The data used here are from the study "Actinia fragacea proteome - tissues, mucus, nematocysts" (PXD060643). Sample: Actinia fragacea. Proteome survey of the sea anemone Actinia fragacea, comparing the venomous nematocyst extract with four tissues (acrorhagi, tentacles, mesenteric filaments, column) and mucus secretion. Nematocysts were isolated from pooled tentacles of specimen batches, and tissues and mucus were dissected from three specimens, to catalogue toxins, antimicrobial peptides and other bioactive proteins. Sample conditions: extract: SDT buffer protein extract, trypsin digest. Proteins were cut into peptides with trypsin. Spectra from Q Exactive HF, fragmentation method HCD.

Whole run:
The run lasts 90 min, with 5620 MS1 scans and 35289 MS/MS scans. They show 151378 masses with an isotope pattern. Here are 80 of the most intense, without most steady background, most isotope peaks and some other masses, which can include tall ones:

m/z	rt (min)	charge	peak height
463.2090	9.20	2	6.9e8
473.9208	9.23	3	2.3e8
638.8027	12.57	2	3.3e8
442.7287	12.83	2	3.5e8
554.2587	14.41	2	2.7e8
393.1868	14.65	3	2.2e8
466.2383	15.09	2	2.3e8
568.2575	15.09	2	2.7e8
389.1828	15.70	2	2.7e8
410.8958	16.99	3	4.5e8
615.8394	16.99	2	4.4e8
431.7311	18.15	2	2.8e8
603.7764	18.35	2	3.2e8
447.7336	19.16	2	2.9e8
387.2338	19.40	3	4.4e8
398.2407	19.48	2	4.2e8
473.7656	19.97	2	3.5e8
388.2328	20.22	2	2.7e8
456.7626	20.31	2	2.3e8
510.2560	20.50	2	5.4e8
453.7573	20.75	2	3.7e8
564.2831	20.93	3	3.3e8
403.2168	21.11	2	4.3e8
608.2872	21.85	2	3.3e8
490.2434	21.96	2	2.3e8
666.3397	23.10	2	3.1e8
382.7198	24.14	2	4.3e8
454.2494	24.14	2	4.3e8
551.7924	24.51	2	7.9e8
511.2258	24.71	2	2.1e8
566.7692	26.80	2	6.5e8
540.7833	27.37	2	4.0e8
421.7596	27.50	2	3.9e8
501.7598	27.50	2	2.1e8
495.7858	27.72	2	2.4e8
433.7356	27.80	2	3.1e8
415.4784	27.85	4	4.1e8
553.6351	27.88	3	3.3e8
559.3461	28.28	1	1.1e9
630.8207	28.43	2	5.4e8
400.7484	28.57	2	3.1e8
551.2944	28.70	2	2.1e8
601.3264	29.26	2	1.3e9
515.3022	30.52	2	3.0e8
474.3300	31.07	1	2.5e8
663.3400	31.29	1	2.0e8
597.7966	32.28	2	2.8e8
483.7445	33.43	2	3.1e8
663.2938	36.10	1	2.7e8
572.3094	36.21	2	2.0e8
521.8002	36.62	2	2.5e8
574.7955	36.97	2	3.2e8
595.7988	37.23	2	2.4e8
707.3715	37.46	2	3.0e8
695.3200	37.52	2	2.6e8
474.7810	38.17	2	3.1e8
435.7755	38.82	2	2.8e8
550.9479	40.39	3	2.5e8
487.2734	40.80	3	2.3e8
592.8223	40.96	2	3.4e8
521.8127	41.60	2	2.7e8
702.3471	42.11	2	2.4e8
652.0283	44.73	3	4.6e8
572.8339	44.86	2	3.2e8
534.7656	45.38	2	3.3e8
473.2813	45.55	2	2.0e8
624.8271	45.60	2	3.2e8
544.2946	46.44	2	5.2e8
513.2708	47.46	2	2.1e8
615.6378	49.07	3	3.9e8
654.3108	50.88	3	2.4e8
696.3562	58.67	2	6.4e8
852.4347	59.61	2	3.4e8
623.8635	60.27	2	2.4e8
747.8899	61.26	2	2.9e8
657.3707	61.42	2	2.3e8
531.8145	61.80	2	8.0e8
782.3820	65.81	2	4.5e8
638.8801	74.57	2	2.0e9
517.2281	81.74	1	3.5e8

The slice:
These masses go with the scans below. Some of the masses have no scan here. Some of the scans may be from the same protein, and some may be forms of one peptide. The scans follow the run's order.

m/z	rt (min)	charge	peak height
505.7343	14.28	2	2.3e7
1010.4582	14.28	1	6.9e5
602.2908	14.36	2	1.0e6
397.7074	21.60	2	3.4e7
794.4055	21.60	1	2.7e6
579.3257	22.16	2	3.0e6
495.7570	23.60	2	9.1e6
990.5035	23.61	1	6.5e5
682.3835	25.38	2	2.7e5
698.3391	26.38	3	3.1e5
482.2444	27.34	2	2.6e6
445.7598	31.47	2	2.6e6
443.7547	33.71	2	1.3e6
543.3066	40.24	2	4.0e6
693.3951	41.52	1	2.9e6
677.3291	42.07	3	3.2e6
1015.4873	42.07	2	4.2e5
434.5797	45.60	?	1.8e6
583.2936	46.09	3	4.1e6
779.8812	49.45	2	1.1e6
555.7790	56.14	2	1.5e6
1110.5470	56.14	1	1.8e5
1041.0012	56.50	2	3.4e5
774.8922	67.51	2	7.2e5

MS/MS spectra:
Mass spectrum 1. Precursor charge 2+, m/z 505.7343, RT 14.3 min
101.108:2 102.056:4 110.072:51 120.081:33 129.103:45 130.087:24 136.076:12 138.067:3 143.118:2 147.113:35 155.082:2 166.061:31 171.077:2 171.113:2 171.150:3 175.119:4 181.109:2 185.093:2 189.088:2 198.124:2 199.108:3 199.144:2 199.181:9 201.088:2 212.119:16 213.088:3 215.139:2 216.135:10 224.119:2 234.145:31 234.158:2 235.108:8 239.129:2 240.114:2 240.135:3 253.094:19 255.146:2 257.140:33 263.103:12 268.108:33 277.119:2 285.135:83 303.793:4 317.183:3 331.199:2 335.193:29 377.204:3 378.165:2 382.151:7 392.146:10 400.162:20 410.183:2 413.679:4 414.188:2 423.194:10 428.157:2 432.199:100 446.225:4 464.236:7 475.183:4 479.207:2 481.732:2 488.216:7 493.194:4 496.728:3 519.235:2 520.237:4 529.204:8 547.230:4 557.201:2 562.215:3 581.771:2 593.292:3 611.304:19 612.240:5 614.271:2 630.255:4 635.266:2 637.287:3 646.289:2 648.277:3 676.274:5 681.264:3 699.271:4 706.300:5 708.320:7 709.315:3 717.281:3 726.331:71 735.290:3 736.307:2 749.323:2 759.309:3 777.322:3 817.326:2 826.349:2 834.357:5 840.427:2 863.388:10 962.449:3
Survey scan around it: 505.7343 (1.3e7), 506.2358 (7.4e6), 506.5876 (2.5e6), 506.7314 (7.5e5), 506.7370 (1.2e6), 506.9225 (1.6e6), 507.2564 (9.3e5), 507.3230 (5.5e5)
Best candidate: FHDETAYK
Estimated confidence: 90%
Close rivals: none
Protein: Stabilizer of axonemal microtubules 1-like (LOC116296715, A0A6P8I6I3, Actinia tenebrosa)
Fragment annotation: 147.113 [y1] | 611.304 [y5] | 726.331 [y6] | 863.388 [y7] | 432.199 [y7++] | 285.135 [b2] | 400.162 [b3] | 529.204 [b4] | 630.255 [b5] | 129.103 [y1-H2O] | 130.087 [y1-NH3] | 593.292 [y5-H2O] | 708.320 [y6-H2O] | 423.194 [y7-H2O++] | 382.151 [b3-H2O] | 612.240 [b5-H2O] | 257.140 [a2] | 496.728 [p-H2O++] | 235.108 [internal-AY] | 253.094 [internal-HD] | 101.108 [imm. K] | 102.056 [imm. E] | 110.072 [imm. H] | 120.081 [imm. F] | 136.076 [imm. Y]

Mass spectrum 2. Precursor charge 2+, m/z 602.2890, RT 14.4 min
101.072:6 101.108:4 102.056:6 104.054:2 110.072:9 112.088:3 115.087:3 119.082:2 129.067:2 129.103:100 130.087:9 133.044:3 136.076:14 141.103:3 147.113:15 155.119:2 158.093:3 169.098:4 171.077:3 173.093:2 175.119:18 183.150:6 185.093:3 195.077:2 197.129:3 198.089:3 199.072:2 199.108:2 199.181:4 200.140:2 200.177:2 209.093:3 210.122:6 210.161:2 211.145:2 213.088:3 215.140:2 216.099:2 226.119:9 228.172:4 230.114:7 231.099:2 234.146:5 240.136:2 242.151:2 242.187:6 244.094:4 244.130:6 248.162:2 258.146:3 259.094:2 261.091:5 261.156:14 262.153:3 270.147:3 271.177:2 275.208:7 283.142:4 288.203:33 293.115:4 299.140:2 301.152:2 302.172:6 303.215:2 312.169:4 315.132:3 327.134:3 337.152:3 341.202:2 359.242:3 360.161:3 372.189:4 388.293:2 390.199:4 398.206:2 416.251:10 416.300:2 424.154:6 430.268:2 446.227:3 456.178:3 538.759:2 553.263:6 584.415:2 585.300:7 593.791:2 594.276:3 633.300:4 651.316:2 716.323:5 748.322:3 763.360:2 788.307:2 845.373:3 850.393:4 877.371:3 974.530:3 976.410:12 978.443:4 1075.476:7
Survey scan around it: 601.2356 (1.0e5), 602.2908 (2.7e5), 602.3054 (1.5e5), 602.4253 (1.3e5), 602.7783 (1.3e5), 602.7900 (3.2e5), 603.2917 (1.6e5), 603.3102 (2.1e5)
Best candidate: KVMEYYENK
Estimated confidence: 99%
Close rivals: none
Protein: Universal stress protein A-like protein (LOC116304091, A0A6P8IRU8, Actinia tenebrosa)
Fragment annotation: 147.113 [y1] | 261.156 [y2] | 390.199 [y3] | 553.263 [y4] | 716.323 [y5] | 845.373 [y6] | 976.410 [y7] | 1075.476 [y8] | 228.172 [b2] | 651.316 [b5] | 129.103 [y1-H2O] | 130.087 [y1-NH3] | 244.130 [y2-NH3] | 372.189 [y3-H2O] | 210.161 [b2-H2O] | 211.145 [b2-NH3] | 341.202 [b3-H2O] | 101.108 [a1] | 200.177 [a2] | 360.161 [internal-VME] | 424.154 [internal-MEY] | 456.178 [internal-EYY] | 102.056 [imm. E] | 104.054 [imm. M] | 136.076 [imm. Y]

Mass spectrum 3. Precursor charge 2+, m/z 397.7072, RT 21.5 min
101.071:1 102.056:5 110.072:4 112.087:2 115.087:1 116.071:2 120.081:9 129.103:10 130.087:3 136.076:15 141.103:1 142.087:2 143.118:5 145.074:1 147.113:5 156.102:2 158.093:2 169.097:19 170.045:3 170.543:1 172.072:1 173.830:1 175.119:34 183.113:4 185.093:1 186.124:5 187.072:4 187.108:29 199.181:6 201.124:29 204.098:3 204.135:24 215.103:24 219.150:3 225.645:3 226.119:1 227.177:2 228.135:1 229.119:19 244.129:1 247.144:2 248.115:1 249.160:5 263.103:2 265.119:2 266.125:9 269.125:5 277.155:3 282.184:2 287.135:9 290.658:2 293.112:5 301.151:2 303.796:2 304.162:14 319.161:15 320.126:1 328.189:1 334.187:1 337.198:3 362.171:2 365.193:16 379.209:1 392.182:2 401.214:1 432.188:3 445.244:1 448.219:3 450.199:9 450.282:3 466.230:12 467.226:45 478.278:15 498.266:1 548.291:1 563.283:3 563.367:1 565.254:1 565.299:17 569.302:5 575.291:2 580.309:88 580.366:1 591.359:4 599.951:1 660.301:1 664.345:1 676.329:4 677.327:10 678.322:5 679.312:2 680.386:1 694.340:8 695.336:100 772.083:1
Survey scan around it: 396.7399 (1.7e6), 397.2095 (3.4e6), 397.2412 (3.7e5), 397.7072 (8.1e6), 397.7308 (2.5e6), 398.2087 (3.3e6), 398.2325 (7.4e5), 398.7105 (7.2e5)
Best candidate: VEVFDGK isolated at M+1
Estimated confidence: 90%
Close rivals: none
Protein: Uncharacterized protein LOC116295159 (LOC116295159, A0A6P8HTM5, Actinia tenebrosa)
Fragment annotation: 147.113 [y1] | 204.135 [y2] | 319.161 [y3] | 466.230 [y4] | 565.299 [y5] | 694.340 [y6] | 229.119 [b2] | 328.189 [b3] | 129.103 [y1-H2O] | 130.087 [y1-NH3] | 186.124 [y2-H2O] | 187.108 [y2-NH3] | 301.151 [y3-H2O] | 448.219 [y4-H2O] | 676.329 [y6-H2O] | 201.124 [a2] | 320.126 [internal-FDG] | 362.171 [internal-VFD] | 102.056 [imm. E] | 120.081 [imm. F] | 677.327 [y6-H2O isotope]

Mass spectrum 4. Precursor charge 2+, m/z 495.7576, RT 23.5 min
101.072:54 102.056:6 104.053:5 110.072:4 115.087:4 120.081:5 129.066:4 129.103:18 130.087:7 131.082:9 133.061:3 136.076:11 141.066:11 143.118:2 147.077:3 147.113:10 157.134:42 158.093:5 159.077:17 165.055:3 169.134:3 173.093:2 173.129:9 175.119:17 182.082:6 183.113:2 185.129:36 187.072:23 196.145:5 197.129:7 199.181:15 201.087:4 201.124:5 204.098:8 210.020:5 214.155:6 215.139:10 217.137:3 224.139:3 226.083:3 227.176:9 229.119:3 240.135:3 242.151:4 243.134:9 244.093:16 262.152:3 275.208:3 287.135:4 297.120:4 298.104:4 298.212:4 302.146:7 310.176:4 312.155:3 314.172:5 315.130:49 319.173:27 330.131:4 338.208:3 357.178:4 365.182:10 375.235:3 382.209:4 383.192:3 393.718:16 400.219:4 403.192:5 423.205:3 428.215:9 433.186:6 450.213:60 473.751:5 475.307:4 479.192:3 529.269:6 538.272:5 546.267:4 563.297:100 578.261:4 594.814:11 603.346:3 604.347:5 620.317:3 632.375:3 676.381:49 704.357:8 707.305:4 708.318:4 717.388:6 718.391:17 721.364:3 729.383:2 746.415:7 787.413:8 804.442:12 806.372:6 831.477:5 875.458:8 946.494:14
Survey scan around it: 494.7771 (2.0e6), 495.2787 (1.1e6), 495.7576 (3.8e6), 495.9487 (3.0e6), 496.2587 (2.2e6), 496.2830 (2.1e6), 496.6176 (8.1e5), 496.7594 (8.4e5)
Best candidate: ADQIIMGSR
Estimated confidence: 99%
Close rivals: none
Protein: Universal stress protein A-like protein (LOC116304091, A0A6P8IRU8, Actinia tenebrosa)
Fragment annotation: 175.119 [y1] | 262.152 [y2] | 319.173 [y3] | 450.213 [y4] | 563.297 [y5] | 676.381 [y6] | 804.442 [y7] | 187.072 [b2] | 315.130 [b3] | 428.215 [b4] | 158.093 [y1-NH3] | 302.146 [y3-NH3] | 433.186 [y4-NH3] | 546.267 [y5-NH3] | 787.413 [y7-NH3] | 393.718 [y7-H2O++] | 297.120 [b3-H2O] | 298.104 [b3-NH3] | 159.077 [a2] | 287.135 [a3] | 400.219 [a4] | 199.181 [internal-II-CO] | 214.155 [internal-QI-CO] | 227.176 [internal-II] | 242.151 [internal-QI] | 244.093 [internal-DQ] | 357.178 [internal-DQI] | 101.072 [imm. Q] | 104.053 [imm. M]
Likely also present: IAILEAENTQQKK, 3+, precursor 495.95. Ions: 147.113 [y1] | 185.129 [b2] | 275.208 [y2] | 298.212 [b3] | 632.375 [y5] | 746.415 [y6] | 875.458 [y7] | 946.494 [y8]

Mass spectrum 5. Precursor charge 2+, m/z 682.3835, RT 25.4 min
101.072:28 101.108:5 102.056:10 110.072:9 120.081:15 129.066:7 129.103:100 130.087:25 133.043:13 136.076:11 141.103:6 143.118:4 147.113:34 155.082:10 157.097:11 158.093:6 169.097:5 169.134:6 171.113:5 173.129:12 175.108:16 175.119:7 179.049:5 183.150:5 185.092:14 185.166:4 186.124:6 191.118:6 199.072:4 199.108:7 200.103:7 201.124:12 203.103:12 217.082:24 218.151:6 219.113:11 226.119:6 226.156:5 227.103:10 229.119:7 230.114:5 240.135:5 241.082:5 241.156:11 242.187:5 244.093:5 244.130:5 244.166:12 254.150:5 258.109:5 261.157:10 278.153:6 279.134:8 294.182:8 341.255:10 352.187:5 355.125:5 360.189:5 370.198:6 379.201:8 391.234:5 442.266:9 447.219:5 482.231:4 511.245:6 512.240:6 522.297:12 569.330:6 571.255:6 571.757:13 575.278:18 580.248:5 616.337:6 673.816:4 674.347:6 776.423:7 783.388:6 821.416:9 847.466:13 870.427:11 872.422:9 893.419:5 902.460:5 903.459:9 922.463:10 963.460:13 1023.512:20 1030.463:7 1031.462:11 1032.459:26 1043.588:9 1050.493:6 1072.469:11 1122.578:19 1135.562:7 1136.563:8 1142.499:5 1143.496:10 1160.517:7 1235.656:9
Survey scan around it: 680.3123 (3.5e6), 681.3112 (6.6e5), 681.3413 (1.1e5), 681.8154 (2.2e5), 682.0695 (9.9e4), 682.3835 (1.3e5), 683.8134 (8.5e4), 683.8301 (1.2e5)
Best candidate: unknown

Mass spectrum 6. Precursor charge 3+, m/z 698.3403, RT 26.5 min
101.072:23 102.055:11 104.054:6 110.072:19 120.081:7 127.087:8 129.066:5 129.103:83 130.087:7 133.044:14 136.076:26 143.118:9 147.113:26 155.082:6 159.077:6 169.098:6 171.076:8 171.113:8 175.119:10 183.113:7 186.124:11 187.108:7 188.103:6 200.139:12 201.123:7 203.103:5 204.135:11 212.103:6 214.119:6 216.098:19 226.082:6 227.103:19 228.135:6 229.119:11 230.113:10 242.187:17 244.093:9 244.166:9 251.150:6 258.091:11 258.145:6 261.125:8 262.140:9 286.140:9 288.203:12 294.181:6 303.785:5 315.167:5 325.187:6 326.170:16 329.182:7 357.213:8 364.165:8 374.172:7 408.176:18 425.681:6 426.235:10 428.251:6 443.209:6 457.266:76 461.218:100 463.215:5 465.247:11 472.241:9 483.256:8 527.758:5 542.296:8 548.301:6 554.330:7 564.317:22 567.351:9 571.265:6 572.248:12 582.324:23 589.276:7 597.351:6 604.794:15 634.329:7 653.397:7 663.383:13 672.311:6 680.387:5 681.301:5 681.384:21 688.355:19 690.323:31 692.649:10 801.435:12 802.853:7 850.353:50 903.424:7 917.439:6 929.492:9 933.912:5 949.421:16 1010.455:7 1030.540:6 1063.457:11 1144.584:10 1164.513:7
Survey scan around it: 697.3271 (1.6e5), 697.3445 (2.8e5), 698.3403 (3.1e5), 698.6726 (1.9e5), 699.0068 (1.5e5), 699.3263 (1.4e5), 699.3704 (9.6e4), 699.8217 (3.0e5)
Best candidate: LKTTEDLQTNVC(+57.02)TQPC(+57.02)GK
Estimated confidence: 99%
Close rivals: none
Protein: Arsenite methyltransferase (LOC116304912, A0A6P8IX11, Actinia tenebrosa)
Fragment annotation: 147.113 [y1] | 204.135 [y2] | 364.165 [y3] | 461.218 [y4] | 589.276 [y5] | 690.323 [y6] | 850.353 [y7] | 425.681 [y7++] | 949.421 [y8] | 1063.457 [y9] | 1164.513 [y10] | 242.187 [b2] | 688.355 [b6] | 801.435 [b7] | 929.492 [b8] | 465.247 [b8++] | 1030.540 [b9] | 1144.584 [b10] | 129.103 [y1-H2O] | 130.087 [y1-NH3] | 186.124 [y2-H2O] | 187.108 [y2-NH3] | 443.209 [y4-H2O] | 572.248 [y5-NH3] | 672.311 [y6-H2O] | 315.167 [internal-TNV] | 101.072 [imm. Q] | 102.055 [imm. E] | 133.044 [imm. C(cam)]

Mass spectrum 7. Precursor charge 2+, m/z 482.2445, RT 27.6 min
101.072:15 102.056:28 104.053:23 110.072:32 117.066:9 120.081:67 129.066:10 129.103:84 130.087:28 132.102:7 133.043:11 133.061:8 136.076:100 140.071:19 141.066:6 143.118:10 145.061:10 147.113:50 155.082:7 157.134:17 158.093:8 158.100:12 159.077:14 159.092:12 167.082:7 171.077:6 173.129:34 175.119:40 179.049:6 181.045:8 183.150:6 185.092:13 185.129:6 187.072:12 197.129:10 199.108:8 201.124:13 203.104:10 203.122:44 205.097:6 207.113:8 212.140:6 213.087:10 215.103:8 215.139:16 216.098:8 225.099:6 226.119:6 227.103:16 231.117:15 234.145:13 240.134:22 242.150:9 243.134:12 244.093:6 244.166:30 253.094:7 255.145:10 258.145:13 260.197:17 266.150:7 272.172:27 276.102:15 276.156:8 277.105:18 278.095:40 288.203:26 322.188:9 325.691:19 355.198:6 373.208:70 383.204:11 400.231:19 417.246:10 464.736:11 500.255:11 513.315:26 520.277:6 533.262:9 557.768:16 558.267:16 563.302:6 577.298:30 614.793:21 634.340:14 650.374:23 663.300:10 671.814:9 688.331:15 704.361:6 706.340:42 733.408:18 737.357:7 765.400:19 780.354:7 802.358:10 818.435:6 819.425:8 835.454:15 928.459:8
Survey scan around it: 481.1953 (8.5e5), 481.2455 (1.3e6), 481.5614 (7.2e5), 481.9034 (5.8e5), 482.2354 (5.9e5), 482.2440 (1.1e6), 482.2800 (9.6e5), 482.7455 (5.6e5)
Best candidate: GSIEGFPEK
Estimated confidence: 99%
Close rivals: none
Protein: Arsenite methyltransferase (LOC116304912, A0A6P8IX11, Actinia tenebrosa)
Fragment annotation: 147.113 [y1] | 276.156 [y2] | 373.208 [y3] | 520.277 [y4] | 577.298 [y5] | 706.340 [y6] | 819.425 [y7] | 145.061 [b2] | 258.145 [b3] | 688.331 [b7] | 129.103 [y1-H2O] | 130.087 [y1-NH3] | 355.198 [y3-H2O] | 240.134 [b3-H2O] | 117.066 [a2] | 102.056 [imm. E] | 120.081 [imm. F]

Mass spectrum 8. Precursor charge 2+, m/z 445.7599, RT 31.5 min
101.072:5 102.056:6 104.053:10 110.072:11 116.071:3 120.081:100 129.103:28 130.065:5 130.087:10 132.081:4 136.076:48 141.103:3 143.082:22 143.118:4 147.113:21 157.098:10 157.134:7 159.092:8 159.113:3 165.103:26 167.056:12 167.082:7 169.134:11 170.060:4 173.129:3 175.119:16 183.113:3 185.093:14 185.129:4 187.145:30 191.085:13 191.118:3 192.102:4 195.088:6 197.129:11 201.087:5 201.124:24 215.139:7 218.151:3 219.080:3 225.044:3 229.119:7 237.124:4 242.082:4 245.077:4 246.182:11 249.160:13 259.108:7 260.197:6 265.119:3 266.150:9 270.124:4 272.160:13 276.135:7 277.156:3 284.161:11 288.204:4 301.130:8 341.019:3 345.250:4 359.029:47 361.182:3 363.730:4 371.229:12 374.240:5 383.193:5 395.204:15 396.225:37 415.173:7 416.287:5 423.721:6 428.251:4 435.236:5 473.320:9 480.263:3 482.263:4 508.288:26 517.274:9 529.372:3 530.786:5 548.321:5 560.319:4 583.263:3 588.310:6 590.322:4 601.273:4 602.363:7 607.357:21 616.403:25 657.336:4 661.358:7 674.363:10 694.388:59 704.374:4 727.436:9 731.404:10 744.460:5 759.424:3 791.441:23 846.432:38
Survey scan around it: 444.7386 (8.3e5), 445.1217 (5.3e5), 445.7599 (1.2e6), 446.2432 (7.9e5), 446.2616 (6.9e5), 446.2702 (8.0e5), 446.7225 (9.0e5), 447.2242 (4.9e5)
Best candidate: VPSVIGYR
Estimated confidence: 99%
Close rivals: none
Protein: Uncharacterized protein LOC116295159 (LOC116295159, A0A6P8HTM5, Actinia tenebrosa)
Fragment annotation: 175.119 [y1] | 395.204 [y3] | 508.288 [y4] | 607.357 [y5] | 694.388 [y6] | 791.441 [y7] | 396.225 [y7++] | 197.129 [b2] | 284.161 [b3] | 266.150 [b3-H2O] | 169.134 [a2] | 136.076 [imm. Y]

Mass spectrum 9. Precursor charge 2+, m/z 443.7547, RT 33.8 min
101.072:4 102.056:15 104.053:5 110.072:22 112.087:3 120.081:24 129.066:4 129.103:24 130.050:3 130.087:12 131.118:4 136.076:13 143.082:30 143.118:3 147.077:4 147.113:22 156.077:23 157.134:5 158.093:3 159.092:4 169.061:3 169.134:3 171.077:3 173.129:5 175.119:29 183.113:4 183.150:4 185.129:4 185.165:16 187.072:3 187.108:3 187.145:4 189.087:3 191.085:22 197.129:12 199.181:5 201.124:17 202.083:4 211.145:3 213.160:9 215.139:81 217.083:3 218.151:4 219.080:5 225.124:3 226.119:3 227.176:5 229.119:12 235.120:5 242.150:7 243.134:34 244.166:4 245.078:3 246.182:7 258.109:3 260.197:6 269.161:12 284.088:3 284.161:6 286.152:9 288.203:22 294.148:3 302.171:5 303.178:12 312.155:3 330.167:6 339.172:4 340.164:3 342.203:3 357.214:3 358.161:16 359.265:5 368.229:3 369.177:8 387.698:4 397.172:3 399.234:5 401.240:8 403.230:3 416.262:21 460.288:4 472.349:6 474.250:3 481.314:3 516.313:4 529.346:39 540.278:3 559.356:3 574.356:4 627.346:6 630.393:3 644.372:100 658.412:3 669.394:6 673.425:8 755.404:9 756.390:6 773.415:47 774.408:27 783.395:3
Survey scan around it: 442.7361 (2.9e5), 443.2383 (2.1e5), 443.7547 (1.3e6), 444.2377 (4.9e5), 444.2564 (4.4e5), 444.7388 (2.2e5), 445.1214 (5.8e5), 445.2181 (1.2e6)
Best candidate: LEDLLQR
Estimated confidence: 75%
Close rivals: IEDIIQR 25%
Protein: MICOS complex subunit MIC19-like (LOC116301445, A0A6P8IIK0, Actinia tenebrosa)
Fragment annotation under the best match: 175.119 [y1] | 303.178 [y2] | 416.262 [y3] | 529.346 [y4] | 644.372 [y5] | 773.415 [y6] | 243.134 [b2] | 358.161 [b3] | 158.093 [y1-NH3] | 286.152 [y2-NH3] | 399.234 [y3-NH3] | 627.346 [y5-NH3] | 755.404 [y6-H2O] | 756.390 [y6-NH3] | 225.124 [b2-H2O] | 215.139 [a2] | 330.167 [a3] | 199.181 [internal-LL-CO] | 201.124 [internal-DL-CO] | 217.083 [internal-ED-CO] | 227.176 [internal-LL] | 229.119 [internal-DL] | 242.150 [internal-LQ] | 245.078 [internal-ED] | 342.203 [internal-DLL] | 101.072 [imm. Q] | 102.056 [imm. E] | 112.087 [imm. R-NH3]

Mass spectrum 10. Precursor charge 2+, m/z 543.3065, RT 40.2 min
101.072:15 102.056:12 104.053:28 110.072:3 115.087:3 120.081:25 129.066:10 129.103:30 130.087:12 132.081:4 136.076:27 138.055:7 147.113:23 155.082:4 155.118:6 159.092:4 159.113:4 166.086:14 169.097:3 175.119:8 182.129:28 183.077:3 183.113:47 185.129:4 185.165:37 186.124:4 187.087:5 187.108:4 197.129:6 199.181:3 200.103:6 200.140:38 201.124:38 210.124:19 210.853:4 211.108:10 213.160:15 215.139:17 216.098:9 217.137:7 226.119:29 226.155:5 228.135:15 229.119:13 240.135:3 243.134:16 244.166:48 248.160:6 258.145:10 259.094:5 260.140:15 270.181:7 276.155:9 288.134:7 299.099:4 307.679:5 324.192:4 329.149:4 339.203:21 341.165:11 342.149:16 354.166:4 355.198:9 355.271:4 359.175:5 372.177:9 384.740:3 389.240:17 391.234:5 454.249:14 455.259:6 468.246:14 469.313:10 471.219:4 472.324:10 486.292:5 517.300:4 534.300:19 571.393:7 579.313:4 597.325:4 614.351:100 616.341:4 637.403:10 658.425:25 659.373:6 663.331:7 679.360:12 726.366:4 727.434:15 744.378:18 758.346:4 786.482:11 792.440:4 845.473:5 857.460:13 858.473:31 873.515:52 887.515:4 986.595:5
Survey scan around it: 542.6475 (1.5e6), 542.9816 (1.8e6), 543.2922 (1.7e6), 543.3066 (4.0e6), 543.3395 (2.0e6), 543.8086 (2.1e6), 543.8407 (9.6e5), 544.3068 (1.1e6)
Best candidate: QVMLPQIEK
Estimated confidence: 99%
Close rivals: none
Protein: Uncharacterized protein LOC116295159 (LOC116295159, A0A6P8HTM5, Actinia tenebrosa)
Fragment annotation: 147.113 [y1] | 276.155 [y2] | 389.240 [y3] | 517.300 [y4] | 614.351 [y5] | 307.679 [y5++] | 727.434 [y6] | 858.473 [y7] | 228.135 [b2] | 359.175 [b3] | 129.103 [y1-H2O] | 130.087 [y1-NH3] | 258.145 [y2-H2O] | 597.325 [y5-NH3] | 210.124 [b2-H2O] | 211.108 [b2-NH3] | 341.165 [b3-H2O] | 342.149 [b3-NH3] | 454.249 [b4-H2O] | 679.360 [b6-H2O] | 792.440 [b7-H2O] | 101.072 [a1] | 200.140 [a2] | 534.300 [p-H2O++] | 339.203 [internal-LPQ] | 468.246 [internal-PQIE] | 102.056 [imm. E] | 104.053 [imm. M]
Likely also present: VISQSVAILR, 2+, precursor 543.34. Ions: 175.119 [y1] | 213.160 [b2] | 472.324 [y4] | 571.393 [y5] | 658.425 [y6] | 786.482 [y7] | 873.515 [y8] | 986.595 [y9]

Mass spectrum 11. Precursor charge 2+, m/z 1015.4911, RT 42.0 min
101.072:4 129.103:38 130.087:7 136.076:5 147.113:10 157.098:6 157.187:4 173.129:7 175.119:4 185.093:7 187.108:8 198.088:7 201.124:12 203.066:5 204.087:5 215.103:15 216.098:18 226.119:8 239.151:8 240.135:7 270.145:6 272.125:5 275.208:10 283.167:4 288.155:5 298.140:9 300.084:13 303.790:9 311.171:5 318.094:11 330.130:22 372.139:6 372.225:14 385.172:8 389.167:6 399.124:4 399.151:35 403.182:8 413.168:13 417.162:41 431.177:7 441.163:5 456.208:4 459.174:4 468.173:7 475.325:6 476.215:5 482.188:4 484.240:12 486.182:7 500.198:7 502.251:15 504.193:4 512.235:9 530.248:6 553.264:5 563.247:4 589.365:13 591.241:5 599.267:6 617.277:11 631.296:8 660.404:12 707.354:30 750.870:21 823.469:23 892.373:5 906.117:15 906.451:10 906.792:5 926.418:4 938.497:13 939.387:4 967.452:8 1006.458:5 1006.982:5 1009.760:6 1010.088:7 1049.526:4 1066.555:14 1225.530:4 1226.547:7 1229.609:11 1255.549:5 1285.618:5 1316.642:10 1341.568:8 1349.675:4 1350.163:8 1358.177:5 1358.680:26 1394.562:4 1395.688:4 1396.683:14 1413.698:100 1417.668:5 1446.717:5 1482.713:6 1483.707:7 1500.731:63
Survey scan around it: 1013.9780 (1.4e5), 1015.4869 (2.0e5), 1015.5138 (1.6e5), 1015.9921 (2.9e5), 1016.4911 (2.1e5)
Best candidate: VDDSISPSYQDYANSLKK
Estimated confidence: 99%
Close rivals: none
Protein: Uncharacterized protein LOC116295159 (LOC116295159, A0A6P8HTM5, Actinia tenebrosa)
Fragment annotation: 147.113 [y1] | 275.208 [y2] | 475.325 [y4] | 589.365 [y5] | 660.404 [y6] | 823.469 [y7] | 938.497 [y8] | 1066.555 [y9] | 1229.609 [y10] | 1316.642 [y11] | 1413.698 [y12] | 707.354 [y12++] | 1500.731 [y13] | 750.870 [y13++] | 215.103 [b2] | 330.130 [b3] | 417.162 [b4] | 530.248 [b5] | 617.277 [b6] | 129.103 [y1-H2O] | 130.087 [y1-NH3] | 1049.526 [y9-NH3] | 1395.688 [y12-H2O] | 1396.683 [y12-NH3] | 1482.713 [y13-H2O] | 1483.707 [y13-NH3] | 399.151 [b4-H2O] | 512.235 [b5-H2O] | 599.267 [b6-H2O] | 187.108 [a2] | 389.167 [a4] | 502.251 [a5] | 1006.982 [p-NH3++] | 157.098 [internal-SP-CO] | 173.129 [internal-SI-CO] | 185.093 [internal-SP] | 201.124 [internal-SI] | 203.066 [internal-DS] | 270.145 [internal-SIS-H2O] | 272.125 [internal-SPS] | 288.155 [internal-SIS] | 300.084 [internal-DDS-H2O] | 318.094 [internal-DDS] | 403.182 [internal-DSIS] | 431.177 [internal-DDSI] | 476.215 [internal-PSYQ] | 591.241 [internal-PSYQD] | 101.072 [imm. Q] | 136.076 [imm. Y]

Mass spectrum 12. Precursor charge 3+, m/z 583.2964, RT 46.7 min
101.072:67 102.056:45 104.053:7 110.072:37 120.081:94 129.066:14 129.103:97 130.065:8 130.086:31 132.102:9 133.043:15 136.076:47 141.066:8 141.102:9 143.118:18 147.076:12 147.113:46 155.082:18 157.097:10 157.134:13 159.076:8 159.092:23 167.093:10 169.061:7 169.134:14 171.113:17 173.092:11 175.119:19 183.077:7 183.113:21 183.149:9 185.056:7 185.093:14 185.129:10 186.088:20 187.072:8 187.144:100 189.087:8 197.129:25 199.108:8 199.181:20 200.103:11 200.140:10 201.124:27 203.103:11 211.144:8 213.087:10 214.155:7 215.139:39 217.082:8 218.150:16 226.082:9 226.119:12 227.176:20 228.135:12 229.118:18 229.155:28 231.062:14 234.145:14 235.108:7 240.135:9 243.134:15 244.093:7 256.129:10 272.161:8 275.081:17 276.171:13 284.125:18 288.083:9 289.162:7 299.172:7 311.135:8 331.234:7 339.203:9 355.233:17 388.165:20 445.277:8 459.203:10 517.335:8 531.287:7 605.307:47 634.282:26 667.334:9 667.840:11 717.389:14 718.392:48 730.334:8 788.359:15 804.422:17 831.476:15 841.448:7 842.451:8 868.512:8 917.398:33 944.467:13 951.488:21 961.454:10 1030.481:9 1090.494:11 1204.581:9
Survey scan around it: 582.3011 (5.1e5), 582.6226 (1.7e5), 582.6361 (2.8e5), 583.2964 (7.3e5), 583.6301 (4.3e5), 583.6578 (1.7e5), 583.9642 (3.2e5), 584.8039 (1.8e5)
Best candidate: FKEGGDPGEIIC(+57.02)NIAK
Estimated confidence: 99%
Close rivals: none
Protein: Universal stress protein A-like protein (LOC116304091, A0A6P8IRU8, Actinia tenebrosa)
Fragment annotation: 147.113 [y1] | 218.150 [y2] | 331.234 [y3] | 445.277 [y4] | 605.307 [y5] | 718.392 [y6] | 831.476 [y7] | 276.171 [b2] | 634.282 [b6] | 788.359 [b8] | 917.398 [b9] | 459.203 [b9++] | 1030.481 [b10] | 129.103 [y1-H2O] | 130.086 [y1-NH3] | 200.140 [y2-H2O] | 201.124 [y2-NH3] | 226.082 [internal-EGG-H2O] | 244.093 [internal-EGG] | 284.125 [internal-PGE] | 299.172 [internal-NIA] | 388.165 [internal-IC(+57.02)N] | 102.056 [imm. E] | 120.081 [imm. F] | 133.043 [imm. C(cam)]

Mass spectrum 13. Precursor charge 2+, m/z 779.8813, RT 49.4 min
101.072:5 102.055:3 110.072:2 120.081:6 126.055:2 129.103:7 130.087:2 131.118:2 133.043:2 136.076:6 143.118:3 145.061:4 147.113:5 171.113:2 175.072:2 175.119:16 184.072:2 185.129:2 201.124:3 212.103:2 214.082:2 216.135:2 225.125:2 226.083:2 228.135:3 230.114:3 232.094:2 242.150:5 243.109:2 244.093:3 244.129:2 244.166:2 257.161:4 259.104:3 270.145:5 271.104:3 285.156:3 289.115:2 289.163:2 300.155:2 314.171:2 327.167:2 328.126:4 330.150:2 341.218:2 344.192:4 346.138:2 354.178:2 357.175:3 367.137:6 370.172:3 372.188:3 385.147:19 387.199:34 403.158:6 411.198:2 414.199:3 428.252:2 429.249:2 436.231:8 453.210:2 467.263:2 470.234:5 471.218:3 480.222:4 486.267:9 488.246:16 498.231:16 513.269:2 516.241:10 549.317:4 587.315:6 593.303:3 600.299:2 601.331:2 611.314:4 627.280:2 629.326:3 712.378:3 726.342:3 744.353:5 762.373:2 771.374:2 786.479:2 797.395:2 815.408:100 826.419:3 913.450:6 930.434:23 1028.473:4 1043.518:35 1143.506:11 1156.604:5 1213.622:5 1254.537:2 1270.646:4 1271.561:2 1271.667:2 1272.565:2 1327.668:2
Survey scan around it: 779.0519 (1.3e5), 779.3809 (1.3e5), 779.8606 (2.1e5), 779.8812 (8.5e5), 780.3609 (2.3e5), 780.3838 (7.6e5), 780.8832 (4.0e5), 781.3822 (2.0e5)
Best candidate: SGSGGGILDPMTVPDR
Estimated confidence: 99%
Close rivals: none
Protein: Mitochondrial fission factor (LOC116302546, A0A6P8ILP3, Actinia tenebrosa)
Fragment annotation: 175.119 [y1] | 387.199 [y3] | 486.267 [y4] | 587.315 [y5] | 815.408 [y7] | 930.434 [y8] | 1043.518 [y9] | 1156.604 [y10] | 1213.622 [y11] | 1270.646 [y12] | 1327.668 [y13] | 145.061 [b2] | 232.094 [b3] | 289.115 [b4] | 346.138 [b5] | 403.158 [b6] | 516.241 [b7] | 629.326 [b8] | 744.353 [b9] | 370.172 [y3-NH3] | 797.395 [y7-H2O] | 214.082 [b3-H2O] | 271.104 [b4-H2O] | 328.126 [b5-H2O] | 385.147 [b6-H2O] | 498.231 [b7-H2O] | 611.314 [b8-H2O] | 726.342 [b9-H2O] | 488.246 [a7] | 601.331 [a8] | 771.374 [p-NH3++] | 143.118 [internal-GI-CO] | 171.113 [internal-GI] | 201.124 [internal-TV] | 228.135 [internal-GGI] | 259.104 [internal-GSGG] | 285.156 [internal-GGGI] | 330.150 [internal-PMT] | 341.218 [internal-GGIL]

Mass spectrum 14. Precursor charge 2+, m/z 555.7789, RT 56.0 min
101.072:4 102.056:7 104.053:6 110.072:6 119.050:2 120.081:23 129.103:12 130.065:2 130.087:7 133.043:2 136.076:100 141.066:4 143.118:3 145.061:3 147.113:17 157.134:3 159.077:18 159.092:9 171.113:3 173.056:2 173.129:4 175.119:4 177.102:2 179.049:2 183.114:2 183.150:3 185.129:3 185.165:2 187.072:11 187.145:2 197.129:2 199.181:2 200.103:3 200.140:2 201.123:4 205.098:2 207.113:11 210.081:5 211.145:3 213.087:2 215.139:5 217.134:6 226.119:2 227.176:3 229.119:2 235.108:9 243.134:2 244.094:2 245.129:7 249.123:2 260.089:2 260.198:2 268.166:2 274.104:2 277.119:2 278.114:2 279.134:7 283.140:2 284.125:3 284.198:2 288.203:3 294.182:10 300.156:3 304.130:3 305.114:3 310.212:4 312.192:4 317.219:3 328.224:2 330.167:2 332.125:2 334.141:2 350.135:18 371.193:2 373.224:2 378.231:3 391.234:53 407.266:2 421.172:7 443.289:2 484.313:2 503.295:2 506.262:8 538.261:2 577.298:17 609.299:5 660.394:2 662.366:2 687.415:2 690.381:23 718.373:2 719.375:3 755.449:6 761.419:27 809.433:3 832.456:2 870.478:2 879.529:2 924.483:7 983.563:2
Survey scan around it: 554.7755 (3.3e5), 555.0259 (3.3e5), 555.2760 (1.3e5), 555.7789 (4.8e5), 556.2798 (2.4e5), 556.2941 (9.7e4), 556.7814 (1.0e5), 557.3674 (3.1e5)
Best candidate: DAYAIADPFK
Estimated confidence: 99%
Close rivals: none
Protein: Arsenite methyltransferase (LOC116304912, A0A6P8IX11, Actinia tenebrosa)
Fragment annotation: 147.113 [y1] | 294.182 [y2] | 391.234 [y3] | 506.262 [y4] | 577.298 [y5] | 690.381 [y6] | 761.419 [y7] | 924.483 [y8] | 187.072 [b2] | 350.135 [b3] | 421.172 [b4] | 129.103 [y1-H2O] | 130.087 [y1-NH3] | 373.224 [y3-H2O] | 332.125 [b3-H2O] | 159.077 [a2] | 157.134 [internal-AI-CO] | 185.129 [internal-AI] | 207.113 [internal-AY-CO] | 213.087 [internal-DP] | 217.134 [internal-PF-CO] | 235.108 [internal-AY] | 245.129 [internal-PF] | 284.125 [internal-ADP] | 300.156 [internal-IAD] | 371.193 [internal-AIAD] | 120.081 [imm. F] | 136.076 [imm. Y]

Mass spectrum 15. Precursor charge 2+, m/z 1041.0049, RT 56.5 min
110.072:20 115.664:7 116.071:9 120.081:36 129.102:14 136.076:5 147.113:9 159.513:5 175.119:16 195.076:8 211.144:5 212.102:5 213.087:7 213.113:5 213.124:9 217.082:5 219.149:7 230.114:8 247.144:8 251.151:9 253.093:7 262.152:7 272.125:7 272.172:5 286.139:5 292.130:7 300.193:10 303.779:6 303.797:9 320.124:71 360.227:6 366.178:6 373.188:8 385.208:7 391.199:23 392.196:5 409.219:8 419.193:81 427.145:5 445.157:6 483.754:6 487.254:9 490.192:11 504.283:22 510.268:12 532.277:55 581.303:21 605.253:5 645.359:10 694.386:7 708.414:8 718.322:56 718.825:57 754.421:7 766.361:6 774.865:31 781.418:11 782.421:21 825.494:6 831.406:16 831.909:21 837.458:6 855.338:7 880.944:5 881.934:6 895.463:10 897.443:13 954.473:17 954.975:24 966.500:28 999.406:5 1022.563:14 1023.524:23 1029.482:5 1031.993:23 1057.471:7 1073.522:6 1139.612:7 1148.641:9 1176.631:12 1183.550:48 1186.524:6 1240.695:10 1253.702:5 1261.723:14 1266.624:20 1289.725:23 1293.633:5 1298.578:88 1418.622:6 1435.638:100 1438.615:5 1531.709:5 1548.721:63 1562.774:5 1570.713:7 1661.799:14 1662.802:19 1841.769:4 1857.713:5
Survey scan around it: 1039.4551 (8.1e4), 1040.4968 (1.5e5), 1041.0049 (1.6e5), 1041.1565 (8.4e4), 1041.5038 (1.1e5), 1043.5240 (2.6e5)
Best candidate: GDFVILHDC(+57.02)GANSIATFSR isolated at M+1
Estimated confidence: 99%
Close rivals: none
Protein: Uncharacterized protein LOC116295159 (LOC116295159, A0A6P8HTM5, Actinia tenebrosa)
Fragment annotation: 175.119 [y1] | 262.152 [y2] | 409.219 [y3] | 510.268 [y4] | 581.303 [y5] | 694.386 [y6] | 781.418 [y7] | 895.463 [y8] | 966.500 [y9] | 483.754 [y9++] | 1023.524 [y10] | 1183.550 [y11] | 1298.578 [y12] | 1435.638 [y13] | 718.322 [y13++] | 1548.721 [y14] | 774.865 [y14++] | 1661.799 [y15] | 831.406 [y15++] | 880.944 [y16++] | 954.473 [y17++] | 320.124 [b3] | 419.193 [b4] | 532.277 [b5] | 645.359 [b6] | 782.421 [b7] | 897.443 [b8] | 1057.471 [b9] | 1570.713 [b15] | 392.196 [y3-NH3] | 1418.622 [y13-NH3] | 1531.709 [y14-NH3] | 766.361 [y14-NH3++] | 292.130 [a3] | 391.199 [a4] | 504.283 [a5] | 754.421 [a7] | 1029.482 [a9] | 1031.993 [p-NH3++] | 219.149 [internal-FV-CO] | 247.144 [internal-FV] | 251.151 [internal-LH] | 253.093 [internal-HD] | 360.227 [internal-FVI] | 366.178 [internal-LHD] | 110.072 [imm. H] | 120.081 [imm. F] | 718.825 [y13++ isotope] | 831.909 [y15++ isotope] | 954.975 [y17++ isotope] | 1662.802 [y15 isotope]

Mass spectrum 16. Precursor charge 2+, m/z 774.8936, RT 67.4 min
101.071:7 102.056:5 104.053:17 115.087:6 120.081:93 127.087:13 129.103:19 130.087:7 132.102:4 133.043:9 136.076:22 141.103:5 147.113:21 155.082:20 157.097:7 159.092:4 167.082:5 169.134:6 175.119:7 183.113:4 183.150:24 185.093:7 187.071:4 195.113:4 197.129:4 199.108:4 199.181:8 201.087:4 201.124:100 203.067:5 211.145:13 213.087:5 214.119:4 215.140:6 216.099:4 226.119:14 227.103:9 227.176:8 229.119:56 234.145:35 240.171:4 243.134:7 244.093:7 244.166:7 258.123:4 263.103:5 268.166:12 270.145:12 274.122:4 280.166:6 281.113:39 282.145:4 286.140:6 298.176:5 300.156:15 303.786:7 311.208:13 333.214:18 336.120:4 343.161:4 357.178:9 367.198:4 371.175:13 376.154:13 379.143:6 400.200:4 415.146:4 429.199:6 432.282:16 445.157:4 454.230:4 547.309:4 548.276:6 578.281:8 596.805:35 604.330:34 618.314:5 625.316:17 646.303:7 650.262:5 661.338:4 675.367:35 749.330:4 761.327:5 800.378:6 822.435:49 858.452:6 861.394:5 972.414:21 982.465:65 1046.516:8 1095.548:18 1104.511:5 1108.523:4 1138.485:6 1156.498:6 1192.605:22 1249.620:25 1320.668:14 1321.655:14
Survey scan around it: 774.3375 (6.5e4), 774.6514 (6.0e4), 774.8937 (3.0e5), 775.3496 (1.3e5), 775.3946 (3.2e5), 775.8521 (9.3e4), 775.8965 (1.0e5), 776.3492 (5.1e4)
Best candidate: DIAGPLC(+57.02)FAGDVVSK
Estimated confidence: 99%
Close rivals: none
Protein: Uncharacterized protein LOC116295159 (LOC116295159, A0A6P8HTM5, Actinia tenebrosa)
Fragment annotation: 147.113 [y1] | 234.145 [y2] | 333.214 [y3] | 432.282 [y4] | 547.309 [y5] | 604.330 [y6] | 675.367 [y7] | 822.435 [y8] | 982.465 [y9] | 1095.548 [y10] | 548.276 [y10++] | 1192.605 [y11] | 596.805 [y11++] | 1249.620 [y12] | 625.316 [y12++] | 1320.668 [y13] | 229.119 [b2] | 300.156 [b3] | 357.178 [b4] | 454.230 [b5] | 129.103 [y1-H2O] | 130.087 [y1-NH3] | 282.145 [b3-H2O] | 201.124 [a2] | 127.087 [internal-GP-CO] | 155.082 [internal-GP] | 183.150 [internal-PL-CO] | 211.145 [internal-PL] | 226.119 [internal-AGP] | 244.093 [internal-AGD] | 268.166 [internal-GPL] | 274.122 [internal-LC(+57.02)] | 343.161 [internal-AGDV] | 371.175 [internal-PLC(+57.02)] | 379.143 [internal-C(+57.02)FA] | 646.303 [internal-PLC(+57.02)FAG] | 120.081 [imm. F] | 133.043 [imm. C(cam)]

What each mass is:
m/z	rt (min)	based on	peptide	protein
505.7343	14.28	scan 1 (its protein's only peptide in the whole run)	FHDETAYK	Stabilizer of axonemal microtubules 1-like (A0A6P8I6I3) (rests on one peptide)
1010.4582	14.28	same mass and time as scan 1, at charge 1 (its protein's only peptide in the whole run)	FHDETAYK	Stabilizer of axonemal microtubules 1-like (A0A6P8I6I3) (rests on one peptide)
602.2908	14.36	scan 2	KVMEYYENK	Universal stress protein A-like protein (A0A6P8IRU8)
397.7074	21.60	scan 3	VEVFDGK isolated at M+1	Uncharacterized protein LOC116295159 (A0A6P8HTM5)
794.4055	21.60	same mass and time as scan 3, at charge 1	VEVFDGK isolated at M+1	Uncharacterized protein LOC116295159 (A0A6P8HTM5)
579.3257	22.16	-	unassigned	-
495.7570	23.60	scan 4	ADQIIMGSR	Universal stress protein A-like protein (A0A6P8IRU8)
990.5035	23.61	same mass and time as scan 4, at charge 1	ADQIIMGSR	Universal stress protein A-like protein (A0A6P8IRU8)
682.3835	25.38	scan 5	unassigned	-
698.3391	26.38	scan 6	LKTTEDLQTNVC(+57.02)TQPC(+57.02)GK	Arsenite methyltransferase (A0A6P8IX11)
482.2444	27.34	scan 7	GSIEGFPEK	Arsenite methyltransferase (A0A6P8IX11)
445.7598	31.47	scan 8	VPSVIGYR	Uncharacterized protein LOC116295159 (A0A6P8HTM5)
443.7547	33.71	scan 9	LEDLLQR (I or L uncertain)	MICOS complex subunit MIC19-like (A0A6P8IIK0)
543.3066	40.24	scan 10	QVMLPQIEK	Uncharacterized protein LOC116295159 (A0A6P8HTM5)
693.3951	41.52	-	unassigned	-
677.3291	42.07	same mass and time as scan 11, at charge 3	VDDSISPSYQDYANSLKK	Uncharacterized protein LOC116295159 (A0A6P8HTM5)
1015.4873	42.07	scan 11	VDDSISPSYQDYANSLKK	Uncharacterized protein LOC116295159 (A0A6P8HTM5)
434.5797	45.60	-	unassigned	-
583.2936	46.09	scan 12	FKEGGDPGEIIC(+57.02)NIAK	Universal stress protein A-like protein (A0A6P8IRU8)
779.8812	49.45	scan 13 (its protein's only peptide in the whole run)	SGSGGGILDPMTVPDR	Mitochondrial fission factor (A0A6P8ILP3) (rests on one peptide)
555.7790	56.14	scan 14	DAYAIADPFK	Arsenite methyltransferase (A0A6P8IX11)
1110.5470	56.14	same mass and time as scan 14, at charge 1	DAYAIADPFK	Arsenite methyltransferase (A0A6P8IX11)
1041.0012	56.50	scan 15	GDFVILHDC(+57.02)GANSIATFSR isolated at M+1	Uncharacterized protein LOC116295159 (A0A6P8HTM5)
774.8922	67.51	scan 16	DIAGPLC(+57.02)FAGDVVSK	Uncharacterized protein LOC116295159 (A0A6P8HTM5)

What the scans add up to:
- Scans 2, 4 and 12: 3 peptides of Universal stress protein A-like protein (LOC116304091, A0A6P8IRU8, Actinia tenebrosa). These scans cover residues 77-85, 96-111 and 115-123 of its 165 residues.
- Scans 3, 8, 10, 11, 15 and 16: 6 peptides of Uncharacterized protein LOC116295159 (LOC116295159, A0A6P8HTM5, Actinia tenebrosa). These scans cover residues 253-270, 343-349, 361-403 and 409-416 of its 445 residues.
- Scans 6, 7 and 14: 3 peptides of Arsenite methyltransferase (LOC116304912, A0A6P8IX11, Actinia tenebrosa). These scans cover residues 28-45, 285-293 and 342-351 of its 373 residues.